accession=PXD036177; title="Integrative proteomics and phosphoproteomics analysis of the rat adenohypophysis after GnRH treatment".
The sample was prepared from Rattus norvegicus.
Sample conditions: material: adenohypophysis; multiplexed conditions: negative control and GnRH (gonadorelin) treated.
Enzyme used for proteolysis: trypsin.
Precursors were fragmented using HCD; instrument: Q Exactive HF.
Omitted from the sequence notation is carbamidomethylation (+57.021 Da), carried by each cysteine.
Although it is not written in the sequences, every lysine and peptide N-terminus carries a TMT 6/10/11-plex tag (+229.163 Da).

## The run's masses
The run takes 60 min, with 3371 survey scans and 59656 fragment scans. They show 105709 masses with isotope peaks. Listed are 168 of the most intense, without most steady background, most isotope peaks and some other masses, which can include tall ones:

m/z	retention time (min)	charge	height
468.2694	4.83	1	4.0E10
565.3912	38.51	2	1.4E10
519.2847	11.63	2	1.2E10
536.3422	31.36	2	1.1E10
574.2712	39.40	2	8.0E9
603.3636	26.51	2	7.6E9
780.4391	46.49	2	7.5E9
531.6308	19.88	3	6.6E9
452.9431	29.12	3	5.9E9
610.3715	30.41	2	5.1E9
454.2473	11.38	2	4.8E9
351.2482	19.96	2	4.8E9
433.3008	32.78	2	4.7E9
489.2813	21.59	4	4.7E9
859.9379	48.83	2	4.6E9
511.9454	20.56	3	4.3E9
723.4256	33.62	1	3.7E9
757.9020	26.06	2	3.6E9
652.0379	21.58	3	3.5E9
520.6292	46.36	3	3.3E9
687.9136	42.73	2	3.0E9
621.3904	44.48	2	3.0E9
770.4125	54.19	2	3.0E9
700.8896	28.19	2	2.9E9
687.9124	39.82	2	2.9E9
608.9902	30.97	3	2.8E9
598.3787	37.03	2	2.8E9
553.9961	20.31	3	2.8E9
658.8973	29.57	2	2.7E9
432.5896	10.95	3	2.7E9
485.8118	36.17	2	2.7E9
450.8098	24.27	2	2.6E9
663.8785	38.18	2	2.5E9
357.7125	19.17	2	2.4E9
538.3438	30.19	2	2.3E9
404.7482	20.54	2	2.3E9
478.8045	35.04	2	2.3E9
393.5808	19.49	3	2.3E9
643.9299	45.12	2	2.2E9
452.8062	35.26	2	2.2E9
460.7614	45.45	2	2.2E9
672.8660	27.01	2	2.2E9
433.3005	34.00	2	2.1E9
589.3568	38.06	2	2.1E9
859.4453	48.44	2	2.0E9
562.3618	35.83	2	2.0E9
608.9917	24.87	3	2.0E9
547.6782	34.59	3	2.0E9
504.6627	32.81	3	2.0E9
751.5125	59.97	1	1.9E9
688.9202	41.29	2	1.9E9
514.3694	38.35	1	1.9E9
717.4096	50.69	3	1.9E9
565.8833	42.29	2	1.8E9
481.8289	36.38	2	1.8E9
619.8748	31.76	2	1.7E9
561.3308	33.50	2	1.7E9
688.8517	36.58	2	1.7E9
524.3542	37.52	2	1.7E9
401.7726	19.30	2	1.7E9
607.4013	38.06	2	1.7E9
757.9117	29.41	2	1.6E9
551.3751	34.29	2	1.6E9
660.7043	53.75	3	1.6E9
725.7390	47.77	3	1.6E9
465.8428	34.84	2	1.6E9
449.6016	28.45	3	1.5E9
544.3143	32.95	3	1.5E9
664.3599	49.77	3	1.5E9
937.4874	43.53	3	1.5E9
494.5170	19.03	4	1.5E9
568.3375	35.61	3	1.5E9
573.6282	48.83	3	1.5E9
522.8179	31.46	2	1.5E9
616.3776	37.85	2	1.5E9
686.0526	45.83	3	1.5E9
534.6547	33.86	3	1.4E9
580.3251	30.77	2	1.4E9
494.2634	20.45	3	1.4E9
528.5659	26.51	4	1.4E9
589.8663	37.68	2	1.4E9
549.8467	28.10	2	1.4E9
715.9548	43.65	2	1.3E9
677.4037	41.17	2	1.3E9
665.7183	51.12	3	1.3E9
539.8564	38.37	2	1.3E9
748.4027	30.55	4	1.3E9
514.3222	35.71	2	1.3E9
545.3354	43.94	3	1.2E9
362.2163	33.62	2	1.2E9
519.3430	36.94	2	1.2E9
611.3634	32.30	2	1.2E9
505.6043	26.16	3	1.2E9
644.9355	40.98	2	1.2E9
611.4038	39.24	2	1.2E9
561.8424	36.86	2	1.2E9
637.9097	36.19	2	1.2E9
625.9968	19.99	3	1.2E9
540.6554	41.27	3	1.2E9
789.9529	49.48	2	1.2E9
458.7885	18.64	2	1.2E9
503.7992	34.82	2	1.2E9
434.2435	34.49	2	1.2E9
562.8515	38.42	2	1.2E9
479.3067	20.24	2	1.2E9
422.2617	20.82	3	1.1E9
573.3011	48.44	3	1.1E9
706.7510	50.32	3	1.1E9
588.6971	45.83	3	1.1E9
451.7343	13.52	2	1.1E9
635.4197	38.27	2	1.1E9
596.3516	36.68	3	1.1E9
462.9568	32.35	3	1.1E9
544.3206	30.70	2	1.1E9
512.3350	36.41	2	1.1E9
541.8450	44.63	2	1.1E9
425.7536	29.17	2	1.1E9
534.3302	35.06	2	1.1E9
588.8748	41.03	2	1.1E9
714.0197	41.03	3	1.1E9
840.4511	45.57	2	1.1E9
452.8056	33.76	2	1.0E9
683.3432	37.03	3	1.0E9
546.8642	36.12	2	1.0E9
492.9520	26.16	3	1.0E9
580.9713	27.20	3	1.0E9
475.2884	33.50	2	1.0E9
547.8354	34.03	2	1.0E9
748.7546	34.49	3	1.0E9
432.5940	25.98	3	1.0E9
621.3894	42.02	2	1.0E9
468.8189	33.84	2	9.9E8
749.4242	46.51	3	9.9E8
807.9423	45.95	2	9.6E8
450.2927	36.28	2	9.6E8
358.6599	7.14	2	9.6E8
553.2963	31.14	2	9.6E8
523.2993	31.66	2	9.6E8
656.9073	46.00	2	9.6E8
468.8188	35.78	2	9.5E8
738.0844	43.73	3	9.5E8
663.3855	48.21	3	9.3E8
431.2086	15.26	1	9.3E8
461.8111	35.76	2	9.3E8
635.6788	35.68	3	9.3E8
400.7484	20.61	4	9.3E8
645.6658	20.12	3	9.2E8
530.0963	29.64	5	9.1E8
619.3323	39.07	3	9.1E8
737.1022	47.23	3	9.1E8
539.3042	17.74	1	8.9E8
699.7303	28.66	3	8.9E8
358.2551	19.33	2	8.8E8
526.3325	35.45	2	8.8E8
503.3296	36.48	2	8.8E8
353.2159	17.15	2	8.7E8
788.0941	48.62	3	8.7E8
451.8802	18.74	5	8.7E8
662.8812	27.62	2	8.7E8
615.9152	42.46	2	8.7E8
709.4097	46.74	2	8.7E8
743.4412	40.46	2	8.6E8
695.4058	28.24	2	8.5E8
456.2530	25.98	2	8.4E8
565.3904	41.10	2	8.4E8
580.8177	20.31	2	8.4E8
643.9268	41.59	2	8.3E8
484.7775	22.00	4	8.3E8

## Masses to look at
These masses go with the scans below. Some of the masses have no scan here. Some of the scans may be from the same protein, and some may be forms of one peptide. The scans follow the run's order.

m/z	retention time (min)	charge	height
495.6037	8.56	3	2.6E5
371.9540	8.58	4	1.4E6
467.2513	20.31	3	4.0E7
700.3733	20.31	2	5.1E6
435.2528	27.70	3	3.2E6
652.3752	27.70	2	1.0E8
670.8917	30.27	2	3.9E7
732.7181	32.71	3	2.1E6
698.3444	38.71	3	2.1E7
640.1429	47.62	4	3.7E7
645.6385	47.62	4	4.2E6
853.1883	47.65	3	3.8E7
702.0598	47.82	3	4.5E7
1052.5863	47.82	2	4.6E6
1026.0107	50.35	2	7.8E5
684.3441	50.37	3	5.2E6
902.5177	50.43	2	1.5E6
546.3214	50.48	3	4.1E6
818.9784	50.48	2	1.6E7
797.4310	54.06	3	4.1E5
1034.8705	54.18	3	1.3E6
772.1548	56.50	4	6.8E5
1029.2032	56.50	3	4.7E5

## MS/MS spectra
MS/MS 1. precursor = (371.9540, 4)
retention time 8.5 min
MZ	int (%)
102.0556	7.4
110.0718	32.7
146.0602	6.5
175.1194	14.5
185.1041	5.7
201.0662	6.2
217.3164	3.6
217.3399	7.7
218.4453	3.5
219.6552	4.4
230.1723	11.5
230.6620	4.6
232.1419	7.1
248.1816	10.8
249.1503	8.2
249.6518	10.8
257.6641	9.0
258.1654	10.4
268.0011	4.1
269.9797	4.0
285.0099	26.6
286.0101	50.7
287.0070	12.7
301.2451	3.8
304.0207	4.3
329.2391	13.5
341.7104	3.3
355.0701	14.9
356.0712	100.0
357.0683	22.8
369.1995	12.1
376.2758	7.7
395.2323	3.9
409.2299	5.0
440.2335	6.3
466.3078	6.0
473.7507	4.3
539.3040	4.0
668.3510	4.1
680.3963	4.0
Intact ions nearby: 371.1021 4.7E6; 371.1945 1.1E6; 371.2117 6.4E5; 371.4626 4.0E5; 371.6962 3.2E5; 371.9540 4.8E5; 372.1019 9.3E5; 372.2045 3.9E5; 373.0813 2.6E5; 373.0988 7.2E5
What each peak is: 175.1194 -> y1 +R, 232.1419 -> y2 +G, 369.1995 -> y3 +H, 185.1041 -> y3++, 440.2335 -> y4 +A, 539.3040 -> y5 +V, 668.3510 -> y6 +E, 329.2391 -> b1 +V, 680.3963 -> b4 +HVD, 409.2299 -> b5++ +H, 473.7507 -> b6++ +E, 301.2451 -> a1, 102.0556 -> E immonium, 110.0718 -> H immonium, 230.1723 -> tag ion
First choice: VHVDHEVAHGR
ID confidence: 0.99

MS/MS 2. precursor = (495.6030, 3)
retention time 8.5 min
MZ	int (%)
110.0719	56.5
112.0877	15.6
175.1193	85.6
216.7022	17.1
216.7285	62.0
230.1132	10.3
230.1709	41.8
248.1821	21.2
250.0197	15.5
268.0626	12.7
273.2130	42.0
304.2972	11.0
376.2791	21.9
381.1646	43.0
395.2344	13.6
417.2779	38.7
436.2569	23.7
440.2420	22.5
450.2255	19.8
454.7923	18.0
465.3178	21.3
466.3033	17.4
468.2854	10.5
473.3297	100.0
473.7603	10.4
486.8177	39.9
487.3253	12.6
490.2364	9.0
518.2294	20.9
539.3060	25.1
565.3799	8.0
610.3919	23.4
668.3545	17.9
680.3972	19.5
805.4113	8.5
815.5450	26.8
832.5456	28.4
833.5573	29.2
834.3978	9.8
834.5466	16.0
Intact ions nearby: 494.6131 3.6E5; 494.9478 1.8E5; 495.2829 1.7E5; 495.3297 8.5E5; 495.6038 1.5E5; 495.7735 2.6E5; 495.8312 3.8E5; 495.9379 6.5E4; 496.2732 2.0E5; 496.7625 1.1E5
The same neutral mass as scan 1, in a different charge state and at about the same time. The peaks in common include that scan's b4, b6++, y1, y4, y5 and y6.
What each peak is: 175.1193 -> y1 +R, 440.2420 -> y4 +AHG, 539.3060 -> y5 +V, 668.3545 -> y6 +E, 805.4113 -> y7 +H, 466.3033 -> b2 +VH, 565.3799 -> b3 +V, 680.3972 -> b4 +D, 473.7603 -> b6++ +HE, 110.0719 -> H immonium, 112.0877 -> R-NH3 immonium, 230.1709 -> tag ion
First choice: VHVDHEVAHGR
ID confidence: 0.99

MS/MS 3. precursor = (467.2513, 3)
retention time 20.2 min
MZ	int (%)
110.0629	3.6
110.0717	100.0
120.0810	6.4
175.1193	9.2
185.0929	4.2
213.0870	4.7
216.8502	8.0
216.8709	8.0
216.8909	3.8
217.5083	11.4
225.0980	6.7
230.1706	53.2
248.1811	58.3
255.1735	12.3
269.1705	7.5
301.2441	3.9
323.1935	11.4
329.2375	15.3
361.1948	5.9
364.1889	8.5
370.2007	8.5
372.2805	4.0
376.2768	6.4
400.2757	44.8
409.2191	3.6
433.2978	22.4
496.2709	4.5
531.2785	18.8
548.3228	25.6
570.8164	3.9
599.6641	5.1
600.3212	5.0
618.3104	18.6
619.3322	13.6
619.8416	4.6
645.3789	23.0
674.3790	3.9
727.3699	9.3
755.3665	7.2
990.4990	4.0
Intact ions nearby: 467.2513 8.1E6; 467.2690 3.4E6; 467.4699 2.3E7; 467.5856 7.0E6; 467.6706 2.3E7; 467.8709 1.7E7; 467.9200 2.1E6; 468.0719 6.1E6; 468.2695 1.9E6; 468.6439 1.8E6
What each peak is: 376.2768 -> y1 +K, 433.2978 -> y2 +G, 548.3228 -> y3 +D, 645.3789 -> y4 +P, 323.1935 -> y4++, 531.2785 -> b2 +WD, 618.3104 -> b3 +S, 755.3665 -> b4 +H, 727.3699 -> a4, 185.0929 -> internal PD-CO, 213.0870 -> internal PD, 225.0980 -> internal SH, 110.0717 -> H immonium, 230.1706 -> tag ion
First choice: WDSHPDGK
ID confidence: 0.99

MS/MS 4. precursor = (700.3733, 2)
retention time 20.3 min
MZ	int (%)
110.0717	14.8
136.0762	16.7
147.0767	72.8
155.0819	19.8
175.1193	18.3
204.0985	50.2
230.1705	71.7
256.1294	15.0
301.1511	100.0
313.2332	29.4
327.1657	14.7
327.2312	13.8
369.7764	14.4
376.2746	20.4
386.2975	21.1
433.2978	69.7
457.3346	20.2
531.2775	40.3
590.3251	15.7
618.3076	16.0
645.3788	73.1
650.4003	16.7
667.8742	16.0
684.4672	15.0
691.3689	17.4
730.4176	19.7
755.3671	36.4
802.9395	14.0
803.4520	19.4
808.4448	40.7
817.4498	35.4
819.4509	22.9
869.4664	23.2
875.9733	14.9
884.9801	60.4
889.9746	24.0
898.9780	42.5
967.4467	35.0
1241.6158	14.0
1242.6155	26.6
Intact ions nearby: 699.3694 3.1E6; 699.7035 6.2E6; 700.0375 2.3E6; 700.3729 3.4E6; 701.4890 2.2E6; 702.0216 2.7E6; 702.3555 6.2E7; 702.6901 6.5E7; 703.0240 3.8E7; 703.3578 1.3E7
The same neutral mass as scan 3, in a different charge state and at about the same time. Shared peaks include scan 3's b2, b3, b4, y1, y2 and y4.
What each peak is: 376.2746 -> y1 +K, 433.2978 -> y2 +G, 645.3788 -> y4 +PD, 869.4664 -> y6 +SH, 531.2775 -> b2 +WD, 618.3076 -> b3 +S, 755.3671 -> b4 +H, 967.4467 -> b6 +PD, 691.3689 -> precursor-H2O++, 110.0717 -> H immonium, 230.1705 -> tag ion
First choice: WDSHPDGK
ID confidence: 0.99

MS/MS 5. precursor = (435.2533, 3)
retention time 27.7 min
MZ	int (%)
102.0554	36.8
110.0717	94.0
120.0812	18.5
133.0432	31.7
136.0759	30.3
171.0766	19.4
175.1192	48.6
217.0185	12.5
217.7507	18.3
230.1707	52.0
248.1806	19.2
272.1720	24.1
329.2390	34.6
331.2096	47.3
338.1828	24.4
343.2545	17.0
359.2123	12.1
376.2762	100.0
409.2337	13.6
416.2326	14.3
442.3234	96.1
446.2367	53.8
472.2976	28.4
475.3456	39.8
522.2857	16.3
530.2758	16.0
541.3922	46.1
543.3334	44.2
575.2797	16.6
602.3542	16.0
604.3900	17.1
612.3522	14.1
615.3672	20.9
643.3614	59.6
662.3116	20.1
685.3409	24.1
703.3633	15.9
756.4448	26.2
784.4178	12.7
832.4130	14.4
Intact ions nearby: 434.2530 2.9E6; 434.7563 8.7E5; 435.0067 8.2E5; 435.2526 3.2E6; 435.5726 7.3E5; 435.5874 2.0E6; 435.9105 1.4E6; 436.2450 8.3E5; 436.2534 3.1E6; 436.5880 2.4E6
What each peak is: 175.1192 -> y1 +R, 331.2096 -> y3 +GV, 446.2367 -> y4 +N[Deamidated], 575.2797 -> y5 +E, 662.3116 -> y6 +S, 329.2390 -> b1 +V, 442.3234 -> b2 +I, 541.3922 -> b3 +V, 102.0554 -> E immonium, 230.1707 -> tag ion
First choice: VIVTSEN[Deamidated]GVR
ID confidence: 0.99

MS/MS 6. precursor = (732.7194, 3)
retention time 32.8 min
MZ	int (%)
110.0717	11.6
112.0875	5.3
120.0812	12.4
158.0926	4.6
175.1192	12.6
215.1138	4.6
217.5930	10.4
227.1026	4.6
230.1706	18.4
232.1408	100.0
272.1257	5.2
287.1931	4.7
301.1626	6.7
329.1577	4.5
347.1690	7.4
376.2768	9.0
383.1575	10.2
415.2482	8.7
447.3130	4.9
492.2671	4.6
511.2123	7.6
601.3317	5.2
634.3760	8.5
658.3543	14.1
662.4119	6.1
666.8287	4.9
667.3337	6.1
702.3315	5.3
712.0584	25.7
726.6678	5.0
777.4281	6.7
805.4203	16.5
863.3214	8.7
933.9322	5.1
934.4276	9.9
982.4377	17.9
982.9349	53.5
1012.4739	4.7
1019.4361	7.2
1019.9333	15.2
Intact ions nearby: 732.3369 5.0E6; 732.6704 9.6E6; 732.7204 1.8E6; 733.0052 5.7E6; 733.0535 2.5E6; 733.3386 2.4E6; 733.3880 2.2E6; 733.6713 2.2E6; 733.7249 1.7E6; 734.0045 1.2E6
What each peak is: 175.1192 -> y1 +R, 287.1931 -> b1 +G, 158.0926 -> y1-NH3, 982.4377 -> y8-NH3, 110.0717 -> H immonium, 112.0875 -> R-NH3 immonium, 120.0812 -> F immonium, 230.1706 -> tag ion
First choice: GPGSRERGLGRPDFGHDR picked at isotope +1
ID confidence: 0.30
Other contenders: FN[Deamidated]QTYQLAHGTAEEK - 0.20
Another sequence also explains some of the peaks.

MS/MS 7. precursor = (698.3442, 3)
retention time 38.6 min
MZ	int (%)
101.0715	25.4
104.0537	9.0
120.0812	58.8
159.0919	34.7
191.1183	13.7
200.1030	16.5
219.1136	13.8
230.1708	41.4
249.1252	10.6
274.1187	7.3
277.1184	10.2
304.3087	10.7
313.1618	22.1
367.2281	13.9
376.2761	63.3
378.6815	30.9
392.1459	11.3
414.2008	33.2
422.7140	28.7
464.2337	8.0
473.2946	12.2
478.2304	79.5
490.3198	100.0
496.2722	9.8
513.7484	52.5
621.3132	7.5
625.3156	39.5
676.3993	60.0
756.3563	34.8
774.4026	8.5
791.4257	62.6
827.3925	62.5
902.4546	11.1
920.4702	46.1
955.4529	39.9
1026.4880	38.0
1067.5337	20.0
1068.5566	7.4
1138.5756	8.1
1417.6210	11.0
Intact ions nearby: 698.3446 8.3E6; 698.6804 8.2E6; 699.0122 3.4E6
What each peak is: 376.2761 -> y1 +K, 490.3198 -> y2 +N, 676.3993 -> y3 +W, 791.4257 -> y4 +D, 920.4702 -> y5 +E, 1067.5337 -> y6 +F, 1138.5756 -> y7 +A, 367.2281 -> b1 +H, 496.2722 -> b2 +E, 625.3156 -> b3 +E, 313.1618 -> b3++, 756.3563 -> b4 +M, 378.6815 -> b4++, 827.3925 -> b5 +A, 414.2008 -> b5++, 955.4529 -> b6 +Q, 478.2304 -> b6++, 1026.4880 -> b7 +A, 513.7484 -> b7++, 1417.6210 -> b10 +FED, 473.2946 -> y2-NH3, 774.4026 -> y4-NH3, 902.4546 -> y5-H2O, 191.1183 -> internal AF-CO, 200.1030 -> internal AQ, 219.1136 -> internal AF, 249.1252 -> internal FE-CO, 277.1184 -> internal FE, 392.1459 -> internal FED, 101.0715 -> Q immonium, 104.0537 -> M immonium, 120.0812 -> F immonium, 159.0919 -> W immonium, 230.1708 -> tag ion
First choice: HEEMAQAFEDWNK
ID confidence: 0.99

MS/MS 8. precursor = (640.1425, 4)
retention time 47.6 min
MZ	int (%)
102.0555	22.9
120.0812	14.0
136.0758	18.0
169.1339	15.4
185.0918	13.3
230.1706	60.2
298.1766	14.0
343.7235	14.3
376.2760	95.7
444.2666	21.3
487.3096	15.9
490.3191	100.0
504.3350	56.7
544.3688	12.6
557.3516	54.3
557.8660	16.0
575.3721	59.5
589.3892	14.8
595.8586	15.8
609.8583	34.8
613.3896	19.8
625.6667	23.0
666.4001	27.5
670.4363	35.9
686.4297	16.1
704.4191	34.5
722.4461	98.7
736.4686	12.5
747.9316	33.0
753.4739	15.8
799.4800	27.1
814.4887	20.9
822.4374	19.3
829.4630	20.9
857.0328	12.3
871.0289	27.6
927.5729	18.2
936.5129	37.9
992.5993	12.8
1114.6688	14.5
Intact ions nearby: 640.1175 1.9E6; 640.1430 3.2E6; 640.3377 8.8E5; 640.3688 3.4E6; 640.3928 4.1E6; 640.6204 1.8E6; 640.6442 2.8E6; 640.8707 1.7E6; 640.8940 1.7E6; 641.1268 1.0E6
What each peak is: 376.2760 -> y1 +K, 504.3350 -> y2 +Q, 575.3721 -> y3 +A, 704.4191 -> y4 +E, 1114.6688 -> y8, 736.4686 -> y9++ +K, 444.2666 -> b2 +VD, 557.3516 -> b3 +I, 670.4363 -> b4 +I, 799.4800 -> b5 +E, 722.4461 -> b9++, 814.4887 -> b11++ +PS, 871.0289 -> b12++ +I, 927.5729 -> b13++ +L, 487.3096 -> y2-NH3, 992.5993 -> y14-NH3++, 185.0918 -> internal PS, 298.1766 -> internal PSI, 544.3688 -> internal SVK, 102.0555 -> E immonium, 230.1706 -> tag ion
First choice: VDIIETSVKPSILEAQK
ID confidence: 0.99

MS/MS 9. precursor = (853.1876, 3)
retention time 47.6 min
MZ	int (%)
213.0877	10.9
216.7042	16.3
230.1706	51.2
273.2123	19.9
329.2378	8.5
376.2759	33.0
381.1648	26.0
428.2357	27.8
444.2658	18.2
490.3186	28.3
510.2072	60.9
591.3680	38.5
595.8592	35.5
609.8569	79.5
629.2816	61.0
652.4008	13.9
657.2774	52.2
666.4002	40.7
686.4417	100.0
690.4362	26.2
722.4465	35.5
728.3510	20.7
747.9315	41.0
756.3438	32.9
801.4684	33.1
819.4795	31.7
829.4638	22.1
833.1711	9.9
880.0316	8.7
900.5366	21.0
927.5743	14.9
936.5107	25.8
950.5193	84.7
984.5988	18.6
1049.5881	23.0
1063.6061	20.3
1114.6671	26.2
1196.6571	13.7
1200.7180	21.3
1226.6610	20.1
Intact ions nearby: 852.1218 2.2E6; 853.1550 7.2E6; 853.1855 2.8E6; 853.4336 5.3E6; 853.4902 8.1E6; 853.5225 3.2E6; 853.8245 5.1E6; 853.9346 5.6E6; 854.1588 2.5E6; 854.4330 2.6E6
Same neutral mass as scan 8, at another charge and at about the same time. The peaks in common include that scan's b2, b9++, b13++, y1 and y8.
What each peak is: 376.2759 -> y1 +K, 1114.6671 -> y8, 880.0316 -> y12++, 329.2378 -> b1 +V, 444.2658 -> b2 +D, 900.5366 -> b6, 722.4465 -> b9++ +SVK, 927.5743 -> b13++, 230.1706 -> tag ion
First choice: VDIIETSVKPSILEAQK
ID confidence: 0.90
Further peaks fit a co-eluting peptide: QLLLTEGPHLYYVDPVNK/3 at m/z 853.16, with 490.3186 -> y2, 686.4417 -> y4, 801.4684 -> y5, 984.5988 -> b7, 1063.6061 -> y7, 1226.6610 -> y8

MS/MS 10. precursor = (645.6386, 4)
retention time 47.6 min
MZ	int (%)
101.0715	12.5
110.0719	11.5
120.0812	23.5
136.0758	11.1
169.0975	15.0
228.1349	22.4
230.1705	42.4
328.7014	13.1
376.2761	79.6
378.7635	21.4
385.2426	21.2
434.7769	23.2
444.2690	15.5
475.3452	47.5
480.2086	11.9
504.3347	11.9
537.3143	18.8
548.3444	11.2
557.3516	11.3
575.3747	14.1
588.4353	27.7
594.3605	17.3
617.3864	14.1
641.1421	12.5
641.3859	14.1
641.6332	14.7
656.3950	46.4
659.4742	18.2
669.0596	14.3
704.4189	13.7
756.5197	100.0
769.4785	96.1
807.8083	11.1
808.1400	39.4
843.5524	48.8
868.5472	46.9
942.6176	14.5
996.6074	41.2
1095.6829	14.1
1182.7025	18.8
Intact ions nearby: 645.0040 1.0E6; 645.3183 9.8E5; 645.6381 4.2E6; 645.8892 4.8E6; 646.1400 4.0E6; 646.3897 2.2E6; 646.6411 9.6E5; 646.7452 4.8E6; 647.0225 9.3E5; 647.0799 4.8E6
What each peak is: 376.2761 -> y1 +K, 504.3347 -> y2 +Q, 575.3747 -> y3 +A, 594.3605 -> y12+++, 444.2690 -> b2 +VD, 557.3516 -> b3 +I, 641.1421 -> precursor-H2O++++, 641.3859 -> precursor-NH3++++, 101.0715 -> Q immonium, 230.1705 -> tag ion, 641.6332 -> precursor-NH3++++ 13C
First choice: VDIIETSVKPSILEAQK plus a sodium ion in place of a proton (+21.982 Da), site not determined
ID confidence: 0.40

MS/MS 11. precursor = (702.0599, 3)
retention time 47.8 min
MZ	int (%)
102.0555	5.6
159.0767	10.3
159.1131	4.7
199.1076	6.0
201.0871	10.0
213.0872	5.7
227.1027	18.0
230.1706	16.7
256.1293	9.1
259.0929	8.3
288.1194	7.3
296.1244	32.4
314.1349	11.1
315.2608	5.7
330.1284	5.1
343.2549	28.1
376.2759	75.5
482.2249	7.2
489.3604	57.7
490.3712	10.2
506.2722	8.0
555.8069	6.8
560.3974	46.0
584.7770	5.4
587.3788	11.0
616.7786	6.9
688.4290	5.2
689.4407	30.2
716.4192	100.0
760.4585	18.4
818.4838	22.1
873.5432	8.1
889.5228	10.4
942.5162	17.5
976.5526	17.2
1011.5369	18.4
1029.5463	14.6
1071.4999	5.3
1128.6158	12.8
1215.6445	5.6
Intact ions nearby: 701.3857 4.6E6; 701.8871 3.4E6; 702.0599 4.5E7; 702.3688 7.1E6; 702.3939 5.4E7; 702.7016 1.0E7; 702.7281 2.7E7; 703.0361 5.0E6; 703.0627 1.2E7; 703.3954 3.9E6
What each peak is: 376.2759 -> y1 +K, 489.3604 -> y2 +L, 560.3974 -> y3 +A, 689.4407 -> y4 +E, 818.4838 -> y5 +E, 889.5228 -> y6 +A, 976.5526 -> y7 +S, 343.2549 -> b1 +I, 587.3788 -> b3 +PF, 716.4192 -> b4 +E, 942.5162 -> b6 +PE, 1029.5463 -> b7 +S, 1128.6158 -> b8 +V, 1215.6445 -> b9 +S, 1011.5369 -> b7-H2O, 315.2608 -> a1, 688.4290 -> a4, 159.0767 -> internal SA, 199.1076 -> internal EP-CO, 201.0871 -> internal AE, 227.1027 -> internal EP, 259.0929 -> internal EE, 288.1194 -> internal SAE, 296.1244 -> internal PES-H2O, 314.1349 -> internal PES, 330.1284 -> internal AEE, 102.0555 -> E immonium, 230.1706 -> tag ion
First choice: IPFEPESVSAEEALK
ID confidence: 0.99

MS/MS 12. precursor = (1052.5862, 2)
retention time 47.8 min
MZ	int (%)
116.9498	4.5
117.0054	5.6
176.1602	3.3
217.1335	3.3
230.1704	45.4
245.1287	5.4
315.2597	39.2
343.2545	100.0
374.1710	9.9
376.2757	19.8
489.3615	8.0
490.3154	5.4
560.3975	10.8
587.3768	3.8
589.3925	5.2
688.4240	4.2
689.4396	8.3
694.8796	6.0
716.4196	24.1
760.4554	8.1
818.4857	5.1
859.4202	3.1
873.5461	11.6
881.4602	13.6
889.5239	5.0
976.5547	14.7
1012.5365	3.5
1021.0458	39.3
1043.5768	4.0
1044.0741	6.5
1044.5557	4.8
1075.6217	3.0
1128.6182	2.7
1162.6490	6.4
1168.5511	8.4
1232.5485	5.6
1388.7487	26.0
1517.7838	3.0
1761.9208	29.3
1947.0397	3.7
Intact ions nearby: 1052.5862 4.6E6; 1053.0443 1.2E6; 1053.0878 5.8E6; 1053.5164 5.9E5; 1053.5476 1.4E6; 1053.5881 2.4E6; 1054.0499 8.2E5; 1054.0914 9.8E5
Same neutral mass as scan 11, at another charge and at about the same time. The peaks in common include that scan's b8, y1, y2, y3, y4, y5, y6 and y7.
What each peak is: 376.2757 -> y1 +K, 489.3615 -> y2 +L, 560.3975 -> y3 +A, 689.4396 -> y4 +E, 818.4857 -> y5 +E, 889.5239 -> y6 +A, 976.5547 -> y7 +S, 1075.6217 -> y8 +V, 1162.6490 -> y9 +S, 1388.7487 -> y11 +PE, 694.8796 -> y11++, 1517.7838 -> y12 +E, 1761.9208 -> y14 +PF, 881.4602 -> y14++, 343.2545 -> b1 +I, 587.3768 -> b3 +PF, 716.4196 -> b4 +E, 1128.6182 -> b8, 315.2597 -> a1, 688.4240 -> a4, 1043.5768 -> precursor-H2O++, 1044.0741 -> precursor-NH3++, 217.1335 -> internal PF-CO, 245.1287 -> internal PF, 374.1710 -> internal PFE, 230.1704 -> tag ion
First choice: IPFEPESVSAEEALK
ID confidence: 0.99

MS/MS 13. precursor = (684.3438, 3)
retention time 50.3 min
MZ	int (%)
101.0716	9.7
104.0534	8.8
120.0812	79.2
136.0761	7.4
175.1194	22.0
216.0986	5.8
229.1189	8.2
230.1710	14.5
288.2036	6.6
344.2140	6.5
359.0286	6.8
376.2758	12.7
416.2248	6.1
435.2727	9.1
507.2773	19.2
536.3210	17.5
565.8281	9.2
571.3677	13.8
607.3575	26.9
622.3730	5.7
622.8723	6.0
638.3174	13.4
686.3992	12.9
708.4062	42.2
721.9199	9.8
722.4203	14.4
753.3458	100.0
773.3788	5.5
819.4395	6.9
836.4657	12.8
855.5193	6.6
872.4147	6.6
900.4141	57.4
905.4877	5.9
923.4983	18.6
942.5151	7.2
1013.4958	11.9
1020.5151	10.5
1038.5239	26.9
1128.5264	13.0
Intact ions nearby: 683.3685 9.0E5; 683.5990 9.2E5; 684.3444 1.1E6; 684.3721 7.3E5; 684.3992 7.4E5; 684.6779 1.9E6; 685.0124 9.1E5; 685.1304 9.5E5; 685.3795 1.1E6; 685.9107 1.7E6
What each peak is: 175.1194 -> y1 +R, 288.2036 -> y2 +I, 435.2727 -> y3 +F, 536.3210 -> y4 +T, 607.3575 -> y5 +A, 708.4062 -> y6 +T, 836.4657 -> y7 +Q, 923.4983 -> y8 +S, 1038.5239 -> y9 +D, 344.2140 -> b1 +N, 507.2773 -> b2 +Y, 638.3174 -> b3 +M, 753.3458 -> b4 +D, 900.4141 -> b5 +F, 1013.4958 -> b6 +L, 1128.5264 -> b7 +D, 819.4395 -> y7-NH3, 905.4877 -> y8-H2O, 1020.5151 -> y9-H2O, 872.4147 -> a5, 216.0986 -> internal SQ, 229.1189 -> internal LD, 101.0716 -> Q immonium, 104.0534 -> M immonium, 120.0812 -> F immonium, 136.0761 -> Y immonium, 230.1710 -> tag ion
First choice: NYMDFLDSQTATFIR
ID confidence: 0.99

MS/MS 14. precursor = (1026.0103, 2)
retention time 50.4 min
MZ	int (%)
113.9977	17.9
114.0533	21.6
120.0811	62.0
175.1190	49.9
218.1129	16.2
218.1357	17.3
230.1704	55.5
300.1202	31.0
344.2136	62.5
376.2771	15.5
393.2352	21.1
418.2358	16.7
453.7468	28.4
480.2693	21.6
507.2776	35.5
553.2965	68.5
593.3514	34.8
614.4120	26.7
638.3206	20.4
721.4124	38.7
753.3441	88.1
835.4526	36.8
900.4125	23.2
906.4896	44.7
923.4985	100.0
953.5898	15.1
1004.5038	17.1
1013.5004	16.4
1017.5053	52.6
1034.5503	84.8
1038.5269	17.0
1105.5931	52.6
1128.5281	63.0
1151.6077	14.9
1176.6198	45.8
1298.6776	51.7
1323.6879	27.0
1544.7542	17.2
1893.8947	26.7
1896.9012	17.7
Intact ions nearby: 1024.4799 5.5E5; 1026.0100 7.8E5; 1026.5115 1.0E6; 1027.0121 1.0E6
The same neutral mass as scan 13, in a different charge state and at about the same time. The peaks in common include scan 13's b3, b4, b5, b6, b7, y1, y8 and y9.
What each peak is: 175.1190 -> y1 +R, 923.4985 -> y8, 1038.5269 -> y9 +D, 1151.6077 -> y10 +L, 1298.6776 -> y11 +F, 1544.7542 -> y13 +MD, 344.2136 -> b1 +N, 507.2776 -> b2 +Y, 638.3206 -> b3 +M, 753.3441 -> b4 +D, 900.4125 -> b5 +F, 1013.5004 -> b6 +L, 1128.5281 -> b7 +D, 1017.5053 -> precursor-NH3++, 120.0811 -> F immonium, 230.1704 -> tag ion
First choice: NYMDFLDSQTATFIR
ID confidence: 0.99

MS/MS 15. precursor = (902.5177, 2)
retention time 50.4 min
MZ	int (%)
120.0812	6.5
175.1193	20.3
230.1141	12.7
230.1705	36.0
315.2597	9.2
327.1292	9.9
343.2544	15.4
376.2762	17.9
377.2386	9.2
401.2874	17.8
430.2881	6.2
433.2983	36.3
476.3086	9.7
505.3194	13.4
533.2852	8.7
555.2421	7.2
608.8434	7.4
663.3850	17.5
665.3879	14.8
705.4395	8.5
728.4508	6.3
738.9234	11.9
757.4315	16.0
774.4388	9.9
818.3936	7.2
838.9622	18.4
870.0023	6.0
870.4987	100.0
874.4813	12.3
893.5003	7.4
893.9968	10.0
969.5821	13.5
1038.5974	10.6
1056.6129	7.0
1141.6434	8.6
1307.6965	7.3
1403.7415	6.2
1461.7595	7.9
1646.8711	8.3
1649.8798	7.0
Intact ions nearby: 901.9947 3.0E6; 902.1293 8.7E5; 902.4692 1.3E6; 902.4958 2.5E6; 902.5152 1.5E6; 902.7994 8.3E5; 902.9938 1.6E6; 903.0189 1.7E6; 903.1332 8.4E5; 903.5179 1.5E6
What each peak is: 175.1193 -> y1 +R, 401.2874 -> y3 +LI, 663.3850 -> y5 +FD, 1461.7595 -> y13, 343.2544 -> b1 +I, 430.2881 -> b2 +S, 728.4508 -> b5 +QGL, 1141.6434 -> b9, 1403.7415 -> b11 +FD, 315.2597 -> a1, 893.5003 -> precursor-H2O++, 893.9968 -> precursor-NH3++, 120.0812 -> F immonium, 230.1705 -> tag ion
First choice: ISQGLGLQDFDLIR
ID confidence: 0.90

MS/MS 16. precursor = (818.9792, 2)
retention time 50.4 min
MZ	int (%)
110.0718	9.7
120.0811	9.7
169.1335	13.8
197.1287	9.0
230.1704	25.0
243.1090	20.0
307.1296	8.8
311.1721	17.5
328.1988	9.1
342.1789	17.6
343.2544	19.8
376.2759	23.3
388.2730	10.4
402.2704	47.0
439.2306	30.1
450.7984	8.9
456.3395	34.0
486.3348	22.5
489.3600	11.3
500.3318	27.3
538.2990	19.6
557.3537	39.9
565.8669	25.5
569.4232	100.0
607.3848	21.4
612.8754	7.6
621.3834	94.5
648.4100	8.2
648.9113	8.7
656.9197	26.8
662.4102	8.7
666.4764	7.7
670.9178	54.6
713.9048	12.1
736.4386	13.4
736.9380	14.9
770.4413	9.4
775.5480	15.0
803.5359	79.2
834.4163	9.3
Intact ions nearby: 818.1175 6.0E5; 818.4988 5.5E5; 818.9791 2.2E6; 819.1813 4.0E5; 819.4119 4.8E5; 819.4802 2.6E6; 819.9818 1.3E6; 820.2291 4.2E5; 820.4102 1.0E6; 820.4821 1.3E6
What each peak is: 834.4163 -> y7, 343.2544 -> b1 +L, 456.3395 -> b2 +L, 569.4232 -> b3 +I, 666.4764 -> b4 +P, 803.5359 -> b5 +H, 450.7984 -> b6++ +P, 500.3318 -> b7++ +V, 557.3537 -> b8++ +N, 621.3834 -> b9++ +Q, 670.9178 -> b10++ +V, 736.4386 -> b11++ +M, 612.8754 -> b9-NH3++, 662.4102 -> b10-NH3++, 169.1335 -> internal PV-CO, 197.1287 -> internal PV, 243.1090 -> internal NQ, 311.1721 -> internal PVN, 342.1789 -> internal VNQ, 439.2306 -> internal PVNQ, 538.2990 -> internal PVNQV, 110.0718 -> H immonium, 120.0811 -> F immonium, 230.1704 -> tag ion, 736.9380 -> b11++ 13C
First choice: LLIPHPVNQVMF
ID confidence: 0.99

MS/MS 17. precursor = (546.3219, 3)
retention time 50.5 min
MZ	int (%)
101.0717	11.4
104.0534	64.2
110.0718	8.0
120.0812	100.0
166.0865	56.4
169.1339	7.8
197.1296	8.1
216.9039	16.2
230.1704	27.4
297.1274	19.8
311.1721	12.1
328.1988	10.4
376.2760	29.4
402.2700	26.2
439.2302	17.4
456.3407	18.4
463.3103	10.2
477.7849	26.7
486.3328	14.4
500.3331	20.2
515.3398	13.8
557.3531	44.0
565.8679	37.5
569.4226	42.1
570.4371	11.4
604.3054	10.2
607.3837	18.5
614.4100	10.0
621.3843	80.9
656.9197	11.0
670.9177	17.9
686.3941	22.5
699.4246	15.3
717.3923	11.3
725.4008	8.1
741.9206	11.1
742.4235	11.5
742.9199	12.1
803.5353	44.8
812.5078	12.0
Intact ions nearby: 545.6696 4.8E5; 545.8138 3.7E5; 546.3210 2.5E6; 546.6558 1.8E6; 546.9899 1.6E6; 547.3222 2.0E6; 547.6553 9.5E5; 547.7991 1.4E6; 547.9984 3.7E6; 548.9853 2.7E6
The same neutral mass as scan 16, at another charge and at about the same time. Recurring here: scan 16's b2, b3, b5, b7++, b8++, b9++ and b10++.
What each peak is: 166.0865 -> y1 +F, 297.1274 -> y2 +M, 456.3407 -> b2 +LL, 569.4226 -> b3 +I, 803.5353 -> b5 +PH, 402.2700 -> b5++, 500.3331 -> b7++ +PV, 557.3531 -> b8++ +N, 621.3843 -> b9++ +Q, 670.9177 -> b10++ +V, 169.1339 -> internal PV-CO, 197.1296 -> internal PV, 311.1721 -> internal PVN, 439.2302 -> internal PVNQ, 101.0717 -> Q immonium, 104.0534 -> M immonium, 110.0718 -> H immonium, 120.0812 -> F immonium, 230.1704 -> tag ion
First choice: LLIPHPVNQVMF
ID confidence: 0.99

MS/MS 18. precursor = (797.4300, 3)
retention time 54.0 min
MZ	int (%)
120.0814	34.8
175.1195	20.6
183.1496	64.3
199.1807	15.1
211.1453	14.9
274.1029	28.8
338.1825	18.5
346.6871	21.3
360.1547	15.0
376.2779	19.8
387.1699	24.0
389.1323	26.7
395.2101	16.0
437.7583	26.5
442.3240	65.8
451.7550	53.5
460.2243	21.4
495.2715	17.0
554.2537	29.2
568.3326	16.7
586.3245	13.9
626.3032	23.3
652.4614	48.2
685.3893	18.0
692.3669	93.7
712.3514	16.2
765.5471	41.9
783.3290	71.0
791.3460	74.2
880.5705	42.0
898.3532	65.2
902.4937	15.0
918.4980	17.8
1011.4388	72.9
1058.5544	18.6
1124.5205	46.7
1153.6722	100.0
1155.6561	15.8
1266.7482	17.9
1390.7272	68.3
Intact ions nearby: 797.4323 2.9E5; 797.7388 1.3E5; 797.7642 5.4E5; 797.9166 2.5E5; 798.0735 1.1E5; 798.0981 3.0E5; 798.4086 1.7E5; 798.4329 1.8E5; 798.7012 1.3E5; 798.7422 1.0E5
What each peak is: 175.1195 -> y1 +R, 338.1825 -> y2 +Y, 554.2537 -> y4 +SE, 783.3290 -> y7 +GGN[Deamidated], 898.3532 -> y8 +D, 1011.4388 -> y9 +I, 1124.5205 -> y10 +I, 442.3240 -> b2 +LV, 652.4614 -> b4 +PL, 765.5471 -> b5 +L, 880.5705 -> b6 +D, 1153.6722 -> b9 +TGD, 1266.7482 -> b10 +I, 183.1496 -> internal PL-CO, 211.1453 -> internal PL, 274.1029 -> internal DTG, 389.1323 -> internal DTGD
First choice: LVPLLDTGDIIIDGGN[Deamidated]SEYR
ID confidence: 0.95

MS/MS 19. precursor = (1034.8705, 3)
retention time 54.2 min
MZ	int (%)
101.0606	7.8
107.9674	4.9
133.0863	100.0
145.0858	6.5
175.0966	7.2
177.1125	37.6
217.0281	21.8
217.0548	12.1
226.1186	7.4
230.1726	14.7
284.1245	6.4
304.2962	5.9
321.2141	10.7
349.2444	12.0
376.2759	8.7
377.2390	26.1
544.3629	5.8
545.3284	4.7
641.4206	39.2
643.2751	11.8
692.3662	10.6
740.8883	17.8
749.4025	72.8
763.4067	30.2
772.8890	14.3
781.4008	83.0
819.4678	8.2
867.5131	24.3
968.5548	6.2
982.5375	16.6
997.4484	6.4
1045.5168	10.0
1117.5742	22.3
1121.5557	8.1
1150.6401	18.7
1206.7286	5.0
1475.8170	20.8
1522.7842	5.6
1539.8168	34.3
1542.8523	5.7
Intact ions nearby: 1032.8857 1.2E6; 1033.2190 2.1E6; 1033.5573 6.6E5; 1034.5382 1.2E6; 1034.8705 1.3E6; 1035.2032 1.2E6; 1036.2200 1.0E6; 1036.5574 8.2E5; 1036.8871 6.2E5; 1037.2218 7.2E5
What each peak is: 376.2759 -> y1 +K, 544.3629 -> y3 +PA, 641.4206 -> y4 +P, 321.2141 -> y4++, 867.5131 -> y6 +PE, 968.5548 -> y7 +T, 1121.5557 -> y19++, 763.4067 -> b4, 1117.5742 -> b7 +PWA, 982.5375 -> b6-CH4SO, 284.1245 -> internal PAD, 643.2751 -> internal PADMLD, 230.1726 -> tag ion
First choice: CM[Oxidation]LLPWAPADMLDLSSSTPEPPAK picked at isotope +1
ID confidence: 0.90

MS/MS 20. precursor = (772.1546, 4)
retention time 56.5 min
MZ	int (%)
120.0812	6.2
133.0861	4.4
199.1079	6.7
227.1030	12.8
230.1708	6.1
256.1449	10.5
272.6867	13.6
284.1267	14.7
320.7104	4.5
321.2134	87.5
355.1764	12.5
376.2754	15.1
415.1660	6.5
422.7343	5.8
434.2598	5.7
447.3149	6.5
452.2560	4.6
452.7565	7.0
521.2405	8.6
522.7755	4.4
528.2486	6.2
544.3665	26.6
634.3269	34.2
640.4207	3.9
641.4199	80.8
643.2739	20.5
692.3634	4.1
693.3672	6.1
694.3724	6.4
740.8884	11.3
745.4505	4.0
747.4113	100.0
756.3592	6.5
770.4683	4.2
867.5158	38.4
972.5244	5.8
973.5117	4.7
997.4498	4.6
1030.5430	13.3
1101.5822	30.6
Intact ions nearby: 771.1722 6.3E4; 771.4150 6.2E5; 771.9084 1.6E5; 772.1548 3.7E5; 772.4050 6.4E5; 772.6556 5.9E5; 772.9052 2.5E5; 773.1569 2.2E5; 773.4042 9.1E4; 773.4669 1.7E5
What each peak is: 376.2754 -> y1 +K, 447.3149 -> y2 +A, 544.3665 -> y3 +P, 272.6867 -> y3++, 641.4199 -> y4 +P, 321.2134 -> y4++, 770.4683 -> y5 +E, 867.5158 -> y6 +P, 434.2598 -> y6++, 521.2405 -> b2 +CM, 634.3269 -> b3 +L, 747.4113 -> b4 +L, 1030.5430 -> b6 +PW, 1101.5822 -> b7 +A, 199.1079 -> internal TP, 227.1030 -> internal PE, 284.1267 -> internal PAD, 355.1764 -> internal PWA, 415.1660 -> internal PADM, 528.2486 -> internal PADML, 643.2739 -> internal PADMLD, 230.1708 -> tag ion
First choice: CMLLPWAPADMLDLSSSTPEPPAK
ID confidence: 0.90

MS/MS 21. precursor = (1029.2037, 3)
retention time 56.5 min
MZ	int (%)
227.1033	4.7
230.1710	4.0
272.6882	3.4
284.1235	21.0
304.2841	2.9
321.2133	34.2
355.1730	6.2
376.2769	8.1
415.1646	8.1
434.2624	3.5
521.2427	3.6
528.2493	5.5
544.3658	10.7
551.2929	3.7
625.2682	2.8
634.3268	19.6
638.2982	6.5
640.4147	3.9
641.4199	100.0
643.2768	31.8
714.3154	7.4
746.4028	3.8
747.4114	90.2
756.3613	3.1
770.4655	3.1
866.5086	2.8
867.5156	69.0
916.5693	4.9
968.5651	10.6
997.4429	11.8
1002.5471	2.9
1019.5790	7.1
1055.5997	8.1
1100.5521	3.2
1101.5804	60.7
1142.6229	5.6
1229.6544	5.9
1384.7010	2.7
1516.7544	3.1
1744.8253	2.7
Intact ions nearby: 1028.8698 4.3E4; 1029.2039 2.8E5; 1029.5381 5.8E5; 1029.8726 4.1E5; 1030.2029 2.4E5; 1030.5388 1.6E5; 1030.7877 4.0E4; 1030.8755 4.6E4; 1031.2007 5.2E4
Same neutral mass as scan 20, at another charge and at about the same time. The peaks in common include scan 20's y1, y3, y3++, y4, y4++, y5, y6 and y6++.
What each peak is: 376.2769 -> y1 +K, 544.3658 -> y3 +PA, 272.6882 -> y3++, 641.4199 -> y4 +P, 321.2133 -> y4++, 770.4655 -> y5 +E, 867.5156 -> y6 +P, 434.2624 -> y6++, 968.5651 -> y7 +T, 1055.5997 -> y8 +S, 1142.6229 -> y9 +S, 1229.6544 -> y10 +S, 521.2427 -> b2 +CM, 634.3268 -> b3 +L, 747.4114 -> b4 +L, 1101.5804 -> b7 +PWA, 1384.7010 -> b10 +PAD, 227.1033 -> internal PE, 284.1235 -> internal PAD, 415.1646 -> internal PADM, 528.2493 -> internal PADML, 638.2982 -> internal PWAPAD, 643.2768 -> internal PADMLD, 230.1710 -> tag ion
First choice: CMLLPWAPADMLDLSSSTPEPPAK
ID confidence: 0.99

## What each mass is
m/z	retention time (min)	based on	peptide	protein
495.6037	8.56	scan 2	VHVDHEVAHGR	Elp1
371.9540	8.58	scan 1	VHVDHEVAHGR	Elp1
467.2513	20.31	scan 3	WDSHPDGK	Ttll12
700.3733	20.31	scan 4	WDSHPDGK	Ttll12
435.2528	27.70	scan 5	VIVTSEN[Deamidated]GVR	Ttll12
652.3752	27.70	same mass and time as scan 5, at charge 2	VIVTSEN[Deamidated]GVR	Ttll12
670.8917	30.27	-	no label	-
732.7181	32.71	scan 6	GPGSRERGLGRPDFGHDR picked at isotope +1 (only a guess)	-
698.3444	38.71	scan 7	HEEMAQAFEDWNK	Pgd
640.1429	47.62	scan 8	VDIIETSVKPSILEAQK	Elp1
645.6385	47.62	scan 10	VDIIETSVKPSILEAQK with a sodium ion in place of a proton (+21.982 Da); the site is not settled (only a guess)	Elp1, if the peptide is right
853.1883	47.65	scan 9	VDIIETSVKPSILEAQK	Elp1
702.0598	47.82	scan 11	IPFEPESVSAEEALK	a variant or close relative of Elp1
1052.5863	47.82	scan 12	IPFEPESVSAEEALK	a variant or close relative of Elp1
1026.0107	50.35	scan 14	NYMDFLDSQTATFIR	Elp1
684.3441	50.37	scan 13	NYMDFLDSQTATFIR	Elp1
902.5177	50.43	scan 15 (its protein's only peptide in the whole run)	ISQGLGLQDFDLIR	Prkcz (rests on one peptide)
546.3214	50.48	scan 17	LLIPHPVNQVMF	a variant or close relative of Elp1
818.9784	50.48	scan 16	LLIPHPVNQVMF	a variant or close relative of Elp1
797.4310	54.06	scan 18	LVPLLDTGDIIIDGGN[Deamidated]SEYR	Pgd
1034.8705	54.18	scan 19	CM[Oxidation]LLPWAPADMLDLSSSTPEPPAK picked at isotope +1	Ttll12
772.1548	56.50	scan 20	CMLLPWAPADMLDLSSSTPEPPAK	Ttll12
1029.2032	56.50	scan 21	CMLLPWAPADMLDLSSSTPEPPAK	Ttll12

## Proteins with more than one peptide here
- Scans 1, 2, 8, 9, 11, 12, 13, 14, 16 and 17: 5 peptides of Elongator complex protein 1 (Elp1, Q8VHU4) or of its close relatives. Scan 10 may belong here too.
- Scans 3, 4, 5, 19, 20 and 21: 3 peptides of Tubulin tyrosine ligase like 12 (Ttll12, D4A1Q9). These scans cover residues 145-154, 298-321 and 633-640 of its 688 residues.
- Scans 7 and 18: 2 peptides of 6-phosphogluconate dehydrogenase, decarboxylating (Pgd, P85968). These scans cover residues 88-107 and 213-225 of its 483 residues.